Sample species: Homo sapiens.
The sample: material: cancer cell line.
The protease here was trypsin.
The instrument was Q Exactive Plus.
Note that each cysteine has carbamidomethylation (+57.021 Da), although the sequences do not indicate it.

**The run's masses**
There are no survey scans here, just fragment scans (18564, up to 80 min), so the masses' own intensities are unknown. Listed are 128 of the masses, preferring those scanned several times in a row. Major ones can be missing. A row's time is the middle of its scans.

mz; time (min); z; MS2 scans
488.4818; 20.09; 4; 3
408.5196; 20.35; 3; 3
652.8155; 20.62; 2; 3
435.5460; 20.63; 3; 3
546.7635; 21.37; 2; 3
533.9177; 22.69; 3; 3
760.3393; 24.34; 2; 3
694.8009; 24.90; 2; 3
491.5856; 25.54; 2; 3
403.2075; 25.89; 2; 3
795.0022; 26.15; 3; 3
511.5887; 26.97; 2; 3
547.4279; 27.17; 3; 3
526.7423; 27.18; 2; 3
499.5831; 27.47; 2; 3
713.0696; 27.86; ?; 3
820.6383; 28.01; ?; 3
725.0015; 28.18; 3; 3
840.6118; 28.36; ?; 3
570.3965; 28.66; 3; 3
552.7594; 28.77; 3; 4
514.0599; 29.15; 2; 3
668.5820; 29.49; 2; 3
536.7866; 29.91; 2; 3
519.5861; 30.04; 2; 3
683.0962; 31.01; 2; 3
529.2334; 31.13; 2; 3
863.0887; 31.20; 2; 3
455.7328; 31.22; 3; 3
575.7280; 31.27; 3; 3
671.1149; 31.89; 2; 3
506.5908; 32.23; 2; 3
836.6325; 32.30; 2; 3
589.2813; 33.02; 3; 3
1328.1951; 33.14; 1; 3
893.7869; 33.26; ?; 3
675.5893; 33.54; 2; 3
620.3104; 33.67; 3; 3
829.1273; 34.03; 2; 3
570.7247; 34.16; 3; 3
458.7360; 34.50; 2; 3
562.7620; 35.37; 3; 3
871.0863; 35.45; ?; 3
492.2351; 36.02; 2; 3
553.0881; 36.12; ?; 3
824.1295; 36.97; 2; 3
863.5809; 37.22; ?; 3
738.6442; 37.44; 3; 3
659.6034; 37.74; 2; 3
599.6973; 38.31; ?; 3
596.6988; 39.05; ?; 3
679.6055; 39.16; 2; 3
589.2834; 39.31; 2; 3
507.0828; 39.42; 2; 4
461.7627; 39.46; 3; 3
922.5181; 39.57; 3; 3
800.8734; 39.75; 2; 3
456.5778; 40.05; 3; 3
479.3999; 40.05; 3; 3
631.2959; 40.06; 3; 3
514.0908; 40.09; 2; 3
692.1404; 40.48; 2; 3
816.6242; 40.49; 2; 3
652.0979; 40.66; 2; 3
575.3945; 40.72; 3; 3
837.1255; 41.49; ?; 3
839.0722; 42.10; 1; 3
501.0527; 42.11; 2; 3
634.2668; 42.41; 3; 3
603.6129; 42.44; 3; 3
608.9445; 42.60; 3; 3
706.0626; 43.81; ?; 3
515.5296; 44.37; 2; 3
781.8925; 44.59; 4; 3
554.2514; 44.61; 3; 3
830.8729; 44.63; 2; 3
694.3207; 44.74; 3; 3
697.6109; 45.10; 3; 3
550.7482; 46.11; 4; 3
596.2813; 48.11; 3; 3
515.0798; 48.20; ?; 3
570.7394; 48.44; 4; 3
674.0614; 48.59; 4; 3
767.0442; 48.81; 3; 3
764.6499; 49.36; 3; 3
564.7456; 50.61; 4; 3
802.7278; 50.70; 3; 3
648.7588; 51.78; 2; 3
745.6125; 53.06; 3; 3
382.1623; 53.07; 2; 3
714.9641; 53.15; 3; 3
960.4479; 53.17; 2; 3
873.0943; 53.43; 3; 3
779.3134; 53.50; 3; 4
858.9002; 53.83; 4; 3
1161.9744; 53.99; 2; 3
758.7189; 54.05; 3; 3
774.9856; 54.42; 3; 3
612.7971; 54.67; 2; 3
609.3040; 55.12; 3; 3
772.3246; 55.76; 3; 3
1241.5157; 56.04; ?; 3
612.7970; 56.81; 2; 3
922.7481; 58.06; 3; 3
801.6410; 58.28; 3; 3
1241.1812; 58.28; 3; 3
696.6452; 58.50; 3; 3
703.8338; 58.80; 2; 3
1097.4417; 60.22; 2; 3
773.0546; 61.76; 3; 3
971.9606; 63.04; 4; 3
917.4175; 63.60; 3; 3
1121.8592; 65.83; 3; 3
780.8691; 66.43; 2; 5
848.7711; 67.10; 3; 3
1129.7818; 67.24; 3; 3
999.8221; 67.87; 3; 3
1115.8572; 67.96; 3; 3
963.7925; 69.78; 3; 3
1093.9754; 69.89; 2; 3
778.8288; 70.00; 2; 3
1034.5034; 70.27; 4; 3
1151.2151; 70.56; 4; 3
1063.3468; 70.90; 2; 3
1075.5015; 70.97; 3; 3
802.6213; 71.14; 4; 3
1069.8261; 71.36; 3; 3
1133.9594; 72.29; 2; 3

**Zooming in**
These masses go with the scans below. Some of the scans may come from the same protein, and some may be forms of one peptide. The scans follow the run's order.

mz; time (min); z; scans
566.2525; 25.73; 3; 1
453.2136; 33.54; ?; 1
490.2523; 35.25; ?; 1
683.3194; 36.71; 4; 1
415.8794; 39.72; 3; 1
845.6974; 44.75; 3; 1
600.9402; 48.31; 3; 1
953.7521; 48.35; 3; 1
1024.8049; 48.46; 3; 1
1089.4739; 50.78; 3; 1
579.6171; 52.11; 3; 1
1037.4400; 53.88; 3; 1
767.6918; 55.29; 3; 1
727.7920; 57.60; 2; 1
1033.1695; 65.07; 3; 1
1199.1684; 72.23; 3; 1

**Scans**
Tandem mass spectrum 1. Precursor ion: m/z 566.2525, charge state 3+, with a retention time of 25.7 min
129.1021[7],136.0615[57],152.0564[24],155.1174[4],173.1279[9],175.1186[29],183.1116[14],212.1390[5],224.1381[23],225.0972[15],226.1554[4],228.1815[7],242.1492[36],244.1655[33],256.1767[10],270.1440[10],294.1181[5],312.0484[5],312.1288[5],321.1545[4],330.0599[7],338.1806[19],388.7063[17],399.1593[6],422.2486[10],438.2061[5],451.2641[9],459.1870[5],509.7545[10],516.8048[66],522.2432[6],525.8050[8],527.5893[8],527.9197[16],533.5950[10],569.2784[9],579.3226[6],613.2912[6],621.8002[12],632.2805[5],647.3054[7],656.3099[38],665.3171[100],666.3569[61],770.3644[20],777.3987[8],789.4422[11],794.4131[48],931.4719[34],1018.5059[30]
Top candidate: S[+79.9663]SLSSHSHQSQIYR (50%); SS[+79.9663]LSSHSHQSQIYR (35%); SSLS[+79.9663]SHSHQSQIYR (10%)
Same sequence; the site is what is uncertain.
From: Protein transport protein Sec16A (SEC16A, O15027)
Explained peaks (best match): 175.1186 is y1+, 338.1806 is y2+, 451.2641 is y3+, 579.3226 is y4+, 666.3569 is y5+, 794.4131 is y6+, 931.4719 is y7+, 1018.5059 is y8+, 509.7545 is y8++, 621.8002 is y10++, 665.3171 is y11++, 321.1545 is y2-NH3+, 388.7063 is y6-H2O++, 569.2784 is y9-H2O++, 613.2912 is y10-NH3++, 656.3099 is y11-H2O++, 270.1440 is b3-H3PO4+, 533.5950 is p-H3PO4+++, 225.0972 is int SH, 242.1492 is int QI, 294.1181 is int SSH-H2O, 312.1288 is int SSH, 399.1593 is int SSHS

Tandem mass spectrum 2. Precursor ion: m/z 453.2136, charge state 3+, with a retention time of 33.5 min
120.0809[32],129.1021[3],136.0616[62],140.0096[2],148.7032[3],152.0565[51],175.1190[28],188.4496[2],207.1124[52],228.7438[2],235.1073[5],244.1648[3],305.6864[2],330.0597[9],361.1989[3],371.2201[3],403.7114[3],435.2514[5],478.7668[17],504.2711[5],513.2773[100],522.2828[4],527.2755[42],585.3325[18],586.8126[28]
Top candidate: SFS[+79.9663]SQRPVVDR (98%)
From: Protein PRRC2B (PRRC2B, Q5JSZ5)
Explained peaks: 175.1190 is y1+, 585.3325 is y5+, 371.2201 is y6++, 435.2514 is y7++, 478.7668 is y8++, 235.1073 is b2+, 513.2773 is y9-H3PO4++, 586.8126 is y10-H3PO4++, 207.1124 is a2+, 120.0809 is imm(F)

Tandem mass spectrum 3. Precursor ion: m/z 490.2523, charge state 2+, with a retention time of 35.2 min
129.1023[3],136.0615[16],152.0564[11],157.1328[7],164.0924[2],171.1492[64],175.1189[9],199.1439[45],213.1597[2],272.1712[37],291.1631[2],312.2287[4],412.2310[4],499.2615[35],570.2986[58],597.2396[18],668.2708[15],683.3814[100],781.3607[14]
Top candidate: VVLASAS[+79.9663]PR (90%); VVLAS[+79.9663]ASPR (5%)
Same sequence; the site is what is uncertain.
From: Probable bifunctional dTTP/UTP pyrophosphatase/methyltransferase protein (ASMTL, O95671)
Explained peaks (best match): 175.1189 is y1+, 272.1712 is y2+, 597.2396 is y5+, 668.2708 is y6+, 781.3607 is y7+, 199.1439 is b2+, 312.2287 is b3+, 412.2310 is y4-H3PO4+, 499.2615 is y5-H3PO4+, 570.2986 is y6-H3PO4+, 683.3814 is y7-H3PO4+, 171.1492 is a2+, 213.1597 is int VL

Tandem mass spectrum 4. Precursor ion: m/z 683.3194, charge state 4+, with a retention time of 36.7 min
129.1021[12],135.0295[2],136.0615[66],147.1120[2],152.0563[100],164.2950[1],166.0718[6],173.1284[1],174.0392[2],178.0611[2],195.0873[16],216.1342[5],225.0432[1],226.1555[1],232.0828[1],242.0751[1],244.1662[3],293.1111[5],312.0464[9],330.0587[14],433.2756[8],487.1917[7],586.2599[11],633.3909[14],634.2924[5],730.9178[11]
Top candidate: GHYEVTGS[+79.9663]DDETGKLQGSGVSLASKK (40%); GHYEVT[+79.9663]GSDDETGKLQGSGVSLASKK (25%); GHYEVTGSDDETGKLQGS[+79.9663]GVSLASKK (20%); GHYEVTGSDDET[+79.9663]GKLQGSGVSLASKK (5%)
Same sequence; the site is what is uncertain.
From: Neuroblast differentiation-associated protein AHNAK (AHNAK, Q09666)
Explained peaks (best match): 147.1120 is y1+, 433.2756 is y4+, 633.3909 is y6+, 730.9178 is y15++, 195.0873 is b2+, 487.1917 is b4+, 586.2599 is b5+, 129.1021 is y1-H2O+

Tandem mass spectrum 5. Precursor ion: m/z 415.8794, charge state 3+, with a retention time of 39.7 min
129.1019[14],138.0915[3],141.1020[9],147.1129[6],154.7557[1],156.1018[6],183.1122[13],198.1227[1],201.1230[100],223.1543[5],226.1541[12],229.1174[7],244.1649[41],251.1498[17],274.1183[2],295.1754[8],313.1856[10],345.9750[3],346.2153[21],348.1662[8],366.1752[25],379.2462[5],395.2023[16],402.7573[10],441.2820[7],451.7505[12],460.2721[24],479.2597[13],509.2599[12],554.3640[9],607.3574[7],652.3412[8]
Top candidate: DLDLHLKS[+79.9663]PK (99%)
From: Neuroblast differentiation-associated protein AHNAK (AHNAK, Q09666)
Explained peaks: 147.1129 is y1+, 244.1649 is y2+, 652.3412 is y5+, 395.2023 is y6++, 451.7505 is y7++, 509.2599 is y8++, 229.1174 is b2+, 129.1019 is y1-H2O+, 226.1541 is y2-H2O+, 313.1856 is y3-H3PO4+, 441.2820 is y4-H3PO4+, 554.3640 is y5-H3PO4+, 346.2153 is y6-H3PO4++, 402.7573 is y7-H3PO4++, 460.2721 is y8-H3PO4++, 201.1230 is a2+, 223.1543 is int LH-CO, 251.1498 is int LH, 366.1752 is int DLH, 379.2462 is int HLK, 479.2597 is int LDLH

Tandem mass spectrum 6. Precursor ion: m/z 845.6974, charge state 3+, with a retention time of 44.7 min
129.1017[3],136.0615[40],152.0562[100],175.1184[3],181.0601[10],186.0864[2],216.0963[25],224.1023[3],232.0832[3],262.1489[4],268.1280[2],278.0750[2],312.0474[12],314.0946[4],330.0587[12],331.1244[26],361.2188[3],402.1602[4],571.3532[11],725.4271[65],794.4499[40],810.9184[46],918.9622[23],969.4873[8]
Top candidate: SQDATFS[+79.9663]PGSEQAEKS[+79.9663]PGPIVSR (70%); SQDAT[+79.9663]FSPGSEQAEKS[+79.9663]PGPIVSR (15%)
Same sequence; the site is what is uncertain.
From: Zinc finger C3HC-type protein 1 (ZC3HC1, Q86WB0)
Explained peaks (best match): 175.1184 is y1+, 262.1489 is y2+, 361.2188 is y3+, 571.3532 is y5+, 725.4271 is y7+, 216.0963 is b2+, 331.1244 is b3+, 402.1602 is b4+, 794.4499 is y8-H3PO4+, 810.9184 is y16-H3PO4++, 314.0946 is b3-NH3+

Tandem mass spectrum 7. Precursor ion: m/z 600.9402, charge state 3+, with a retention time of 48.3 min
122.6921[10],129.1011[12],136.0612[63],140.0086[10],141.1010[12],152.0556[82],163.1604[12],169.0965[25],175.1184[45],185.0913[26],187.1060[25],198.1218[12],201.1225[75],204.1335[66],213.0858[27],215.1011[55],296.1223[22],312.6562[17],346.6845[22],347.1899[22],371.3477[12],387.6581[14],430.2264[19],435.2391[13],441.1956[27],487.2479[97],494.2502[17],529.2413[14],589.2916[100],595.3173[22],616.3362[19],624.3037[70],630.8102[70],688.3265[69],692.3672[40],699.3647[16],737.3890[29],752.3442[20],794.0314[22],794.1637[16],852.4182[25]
Top candidate: VDIDT[+79.9663]PDIDIHGPEGK (99%)
From: Neuroblast differentiation-associated protein AHNAK (AHNAK, Q09666)
Explained peaks: 204.1335 is y2+, 430.2264 is y4+, 487.2479 is y5+, 624.3037 is y6+, 312.6562 is y6++, 737.3890 is y7+, 852.4182 is y8+, 589.2916 is y11++, 215.1011 is b2+, 129.1011 is y1-H2O+, 630.8102 is y12-H3PO4++, 688.3265 is y13-H3PO4++, 187.1060 is a2+, 185.0913 is int PD-CO, 213.0858 is int PD, 441.1956 is int PDID

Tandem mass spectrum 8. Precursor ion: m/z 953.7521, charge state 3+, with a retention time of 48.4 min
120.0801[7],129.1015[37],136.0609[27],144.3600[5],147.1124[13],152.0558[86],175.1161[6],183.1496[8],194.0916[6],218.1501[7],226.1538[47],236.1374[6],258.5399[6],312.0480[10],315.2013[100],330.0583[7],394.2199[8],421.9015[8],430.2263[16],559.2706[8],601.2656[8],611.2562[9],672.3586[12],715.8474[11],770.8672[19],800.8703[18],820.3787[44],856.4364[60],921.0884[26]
Top candidate: KPWTCFPKPSNS[+79.9663]QPTS[+79.9663]PSLEDPAK (40%); KPWTCFPKPS[+79.9663]NSQPTS[+79.9663]PSLEDPAK (30%); KPWTCFPKPSNSQPT[+79.9663]S[+79.9663]PSLEDPAK (5%); KPWTCFPKPS[+79.9663]NSQPT[+79.9663]SPSLEDPAK (5%)
Same sequence; the site is what is uncertain.
From: Cingulin-like protein 1 (CGNL1, Q0VF96)
Explained peaks (best match): 147.1124 is y1+, 218.1501 is y2+, 315.2013 is y3+, 430.2263 is y4+, 559.2706 is y5+, 672.3586 is y6+, 856.4364 is y8+, 226.1538 is b2+, 820.3787 is b6+, 129.1015 is y1-H2O+, 394.2199 is b3-H2O+, 770.8672 is b13-H3PO4++, 921.0884 is p-H3PO4+++, 120.0801 is imm(F)

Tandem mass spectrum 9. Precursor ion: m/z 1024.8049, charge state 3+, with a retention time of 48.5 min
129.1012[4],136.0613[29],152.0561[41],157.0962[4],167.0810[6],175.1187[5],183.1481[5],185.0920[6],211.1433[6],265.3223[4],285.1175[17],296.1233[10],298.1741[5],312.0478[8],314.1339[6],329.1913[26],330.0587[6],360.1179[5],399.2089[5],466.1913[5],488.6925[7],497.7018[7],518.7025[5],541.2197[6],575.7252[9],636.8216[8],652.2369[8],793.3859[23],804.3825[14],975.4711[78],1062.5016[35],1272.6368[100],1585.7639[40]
Top candidate: RNS[+79.9663]VDTATSSSLSTPSEPLSPTSSLGEER (25%); RNSVDTATS[+79.9663]SSLSTPSEPLSPTSSLGEER (5%); RNSVDTATSS[+79.9663]SLSTPSEPLSPTSSLGEER (5%); RNSVDTATSSS[+79.9663]LSTPSEPLSPTSSLGEER (5%)
Same sequence; the site is what is uncertain.
From: Glycogen [starch] synthase, muscle (GYS1, P13807), if the peptide is right
Explained peaks (best match): 175.1187 is y1+, 975.4711 is y9+, 1062.5016 is y10+, 1272.6368 is y12+, 636.8216 is y12++, 1585.7639 is y15+, 793.3859 is y15++, 652.2369 is b5+, 497.7018 is b9-H2O++, 541.2197 is b10-H2O++, 157.0962 is int PS-CO, 167.0810 is int PS-H2O, 183.1481 is int PL-CO, 185.0920 is int PS, 211.1433 is int PL, 296.1233 is int PSE-H2O, 298.1741 is int PLS, 314.1339 is int PSE

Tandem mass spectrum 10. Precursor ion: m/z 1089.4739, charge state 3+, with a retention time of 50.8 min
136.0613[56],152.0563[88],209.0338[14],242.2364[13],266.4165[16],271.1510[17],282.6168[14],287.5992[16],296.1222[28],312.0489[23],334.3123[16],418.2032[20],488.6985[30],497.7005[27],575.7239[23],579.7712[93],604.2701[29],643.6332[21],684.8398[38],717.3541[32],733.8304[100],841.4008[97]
Top candidate: unidentified

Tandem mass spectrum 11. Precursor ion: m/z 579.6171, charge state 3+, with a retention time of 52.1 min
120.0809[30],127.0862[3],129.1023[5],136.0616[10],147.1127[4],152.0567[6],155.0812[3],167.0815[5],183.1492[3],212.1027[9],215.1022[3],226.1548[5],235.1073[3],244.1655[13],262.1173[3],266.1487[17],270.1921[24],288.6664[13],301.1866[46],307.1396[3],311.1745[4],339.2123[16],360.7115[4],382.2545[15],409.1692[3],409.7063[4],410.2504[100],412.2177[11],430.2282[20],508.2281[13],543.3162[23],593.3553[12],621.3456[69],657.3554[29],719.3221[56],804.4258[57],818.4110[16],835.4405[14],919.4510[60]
Top candidate: RIS[+79.9663]APNVDFNLEGPK (99%)
From: Neuroblast differentiation-associated protein AHNAK (AHNAK, Q09666)
Explained peaks: 147.1127 is y1+, 244.1655 is y2+, 301.1866 is y3+, 430.2282 is y4+, 543.3162 is y5+, 657.3554 is y6+, 804.4258 is y7+, 919.4510 is y8+, 270.1921 is b2+, 508.2281 is b4+, 719.3221 is b6+, 129.1023 is y1-H2O+, 226.1548 is y2-H2O+, 412.2177 is y4-H2O+, 127.0862 is b2-NH3++, 339.2123 is b3-H3PO4+, 410.2504 is b4-H3PO4+, 621.3456 is b6-H3PO4+, 311.1745 is b6-H3PO4++, 360.7115 is b7-H3PO4++, 835.4405 is b8-H3PO4+, 155.0812 is int GP, 212.1027 is int PN, 215.1022 is int VD, 262.1173 is int FN, 120.0809 is imm(F)

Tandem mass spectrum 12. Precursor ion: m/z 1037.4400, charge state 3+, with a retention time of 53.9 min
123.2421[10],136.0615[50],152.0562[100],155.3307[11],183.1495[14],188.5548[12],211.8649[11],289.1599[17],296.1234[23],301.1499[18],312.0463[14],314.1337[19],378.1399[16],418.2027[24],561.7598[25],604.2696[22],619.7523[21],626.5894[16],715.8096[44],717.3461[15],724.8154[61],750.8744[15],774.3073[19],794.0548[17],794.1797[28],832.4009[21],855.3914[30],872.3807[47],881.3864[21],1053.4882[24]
Top candidate: NSVDTATSSSLSTPSEPLS[+79.9663]PTSS[+79.9663]LGEERN (45%); NSVDTATSSSLSTPSEPLS[+79.9663]PTS[+79.9663]SLGEERN (15%); NSVDTATSSSLSTPSEPLSPTS[+79.9663]S[+79.9663]LGEERN (10%); NSVDTATSSSLSTPSEPLS[+79.9663]PT[+79.9663]SSLGEERN (10%)
Same sequence; the site is what is uncertain.
From: Glycogen [starch] synthase, muscle (GYS1, P13807), if the peptide is right
Explained peaks (best match): 289.1599 is y2+, 418.2027 is y3+, 604.2696 is y5+, 717.3461 is y6+, 301.1499 is b3+, 619.7523 is y11-H3PO4++, 724.8154 is y13-H3PO4++, 881.3864 is y16-H3PO4++, 296.1234 is int PSE-H2O, 314.1337 is int PSE, 378.1399 is int PLS[+79.9663]

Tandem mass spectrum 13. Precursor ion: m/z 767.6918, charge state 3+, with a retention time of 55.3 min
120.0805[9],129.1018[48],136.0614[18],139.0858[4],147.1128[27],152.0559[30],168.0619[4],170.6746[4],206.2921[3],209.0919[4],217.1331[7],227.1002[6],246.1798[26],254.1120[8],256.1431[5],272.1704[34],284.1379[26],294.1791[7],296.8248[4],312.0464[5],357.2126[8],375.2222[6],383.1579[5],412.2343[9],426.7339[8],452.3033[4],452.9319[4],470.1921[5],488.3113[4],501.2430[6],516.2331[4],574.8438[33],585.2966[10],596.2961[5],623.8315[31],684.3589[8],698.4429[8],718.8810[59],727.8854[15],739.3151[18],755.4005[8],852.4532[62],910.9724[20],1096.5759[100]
Top candidate: S[+79.9663]PSESPEPWKPFPAVSPEPR (80%); SPS[+79.9663]ESPEPWKPFPAVSPEPR (5%)
Same sequence; the site is what is uncertain.
From: Chromosome alignment-maintaining phosphoprotein 1 (CHAMP1, Q96JM3)
Explained peaks (best match): 272.1704 is y2+, 585.2966 is y5+, 684.3589 is y6+, 755.4005 is y7+, 852.4532 is y8+, 426.7339 is y8++, 1096.5759 is y10+, 910.9724 is y16++, 254.1120 is b3-H3PO4+, 383.1579 is b4-H3PO4+, 412.2343 is int PWK, 120.0805 is imm(F)

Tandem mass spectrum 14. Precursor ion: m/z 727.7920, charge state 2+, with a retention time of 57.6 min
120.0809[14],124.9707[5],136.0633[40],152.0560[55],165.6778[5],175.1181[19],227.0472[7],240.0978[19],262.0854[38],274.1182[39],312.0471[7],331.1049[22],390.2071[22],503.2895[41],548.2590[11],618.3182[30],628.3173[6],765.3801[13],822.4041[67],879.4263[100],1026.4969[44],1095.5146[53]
Top candidate: TCS[+79.9663]FGGFDLTNR (99%)
From: SAM and SH3 domain-containing protein 1 (SASH1, O94885)
Explained peaks: 175.1181 is y1+, 390.2071 is y3+, 503.2895 is y4+, 618.3182 is y5+, 765.3801 is y6+, 822.4041 is y7+, 879.4263 is y8+, 1026.4969 is y9+, 262.0854 is b2+, 1095.5146 is y10-H3PO4+, 548.2590 is y10-H3PO4++, 331.1049 is b3-H3PO4+, 120.0809 is imm(F)

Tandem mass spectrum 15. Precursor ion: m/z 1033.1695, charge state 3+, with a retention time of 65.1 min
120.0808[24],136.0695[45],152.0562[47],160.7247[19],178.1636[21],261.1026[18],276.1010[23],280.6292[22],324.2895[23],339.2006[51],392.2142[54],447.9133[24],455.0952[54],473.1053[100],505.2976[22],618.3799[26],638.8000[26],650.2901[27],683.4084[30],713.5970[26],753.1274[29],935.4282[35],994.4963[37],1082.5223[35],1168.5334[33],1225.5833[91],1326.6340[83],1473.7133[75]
Top candidate: S[+79.9663]KSATLLYDQPLQVFTGSSSSSDLISGTK (50%); SKS[+79.9663]ATLLYDQPLQVFTGSSSSSDLISGTK (30%); SKSAT[+79.9663]LLYDQPLQVFTGSSSSSDLISGTK (5%)
Same sequence; the site is what is uncertain.
From: Erbin (ERBIN, Q96RT1)
Explained peaks (best match): 392.2142 is y4+, 505.2976 is y5+, 618.3799 is y6+, 994.4963 is y10+, 1225.5833 is y13+, 1326.6340 is y14+, 1473.7133 is y15+, 650.2901 is b6-H2O+, 683.4084 is b7-H3PO4+, 339.2006 is int QPL, 120.0808 is imm(F)

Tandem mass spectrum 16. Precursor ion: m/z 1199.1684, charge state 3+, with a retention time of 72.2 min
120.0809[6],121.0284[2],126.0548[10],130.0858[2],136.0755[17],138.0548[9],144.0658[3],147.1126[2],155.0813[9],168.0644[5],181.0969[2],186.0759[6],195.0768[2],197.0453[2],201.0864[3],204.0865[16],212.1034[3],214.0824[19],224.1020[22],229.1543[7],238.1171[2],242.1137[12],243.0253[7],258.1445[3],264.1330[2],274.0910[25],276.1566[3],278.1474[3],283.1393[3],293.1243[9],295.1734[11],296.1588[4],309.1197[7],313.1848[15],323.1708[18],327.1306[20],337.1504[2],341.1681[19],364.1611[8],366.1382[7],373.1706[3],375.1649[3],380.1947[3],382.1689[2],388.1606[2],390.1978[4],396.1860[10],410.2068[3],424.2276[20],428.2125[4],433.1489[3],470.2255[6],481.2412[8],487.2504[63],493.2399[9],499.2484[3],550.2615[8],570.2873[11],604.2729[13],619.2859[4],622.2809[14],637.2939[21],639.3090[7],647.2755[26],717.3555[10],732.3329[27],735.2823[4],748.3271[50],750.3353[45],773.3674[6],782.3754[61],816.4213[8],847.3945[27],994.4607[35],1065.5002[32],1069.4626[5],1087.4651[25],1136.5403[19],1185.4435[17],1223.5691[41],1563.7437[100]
Top candidate: unknown

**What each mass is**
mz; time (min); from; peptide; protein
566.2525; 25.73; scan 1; S[+79.9663]SLSSHSHQSQIYR (site uncertain); SEC16A
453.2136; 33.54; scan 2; SFS[+79.9663]SQRPVVDR; PRRC2B
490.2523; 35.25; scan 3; VVLASAS[+79.9663]PR (site uncertain); ASMTL
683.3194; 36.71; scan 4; GHYEVTGS[+79.9663]DDETGKLQGSGVSLASKK (site uncertain); AHNAK
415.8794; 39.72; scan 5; DLDLHLKS[+79.9663]PK; AHNAK
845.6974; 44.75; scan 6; SQDATFS[+79.9663]PGSEQAEKS[+79.9663]PGPIVSR (site uncertain); ZC3HC1
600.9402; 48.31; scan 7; VDIDT[+79.9663]PDIDIHGPEGK; AHNAK
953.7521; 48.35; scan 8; KPWTCFPKPSNS[+79.9663]QPTS[+79.9663]PSLEDPAK (site uncertain); CGNL1
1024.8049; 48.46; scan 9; RNS[+79.9663]VDTATSSSLSTPSEPLSPTSSLGEER (only a guess); GYS1, if the peptide is right
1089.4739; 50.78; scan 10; unlabelled; -
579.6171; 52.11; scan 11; RIS[+79.9663]APNVDFNLEGPK; AHNAK
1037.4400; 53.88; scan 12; NSVDTATSSSLSTPSEPLS[+79.9663]PTSS[+79.9663]LGEERN (only a guess); GYS1, if the peptide is right
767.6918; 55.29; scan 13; S[+79.9663]PSESPEPWKPFPAVSPEPR (site uncertain); CHAMP1
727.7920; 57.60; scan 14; TCS[+79.9663]FGGFDLTNR; SASH1
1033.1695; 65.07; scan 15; S[+79.9663]KSATLLYDQPLQVFTGSSSSSDLISGTK (site uncertain); ERBIN
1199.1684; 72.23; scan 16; unlabelled; -

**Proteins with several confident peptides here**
- Scans 4, 5, 7 and 11: 4 peptides of Neuroblast differentiation-associated protein AHNAK (AHNAK, Q09666). These scans cover residues 2390-2399, 4096-4111, 5446-5460 and 5834-5859 of its 5890 residues.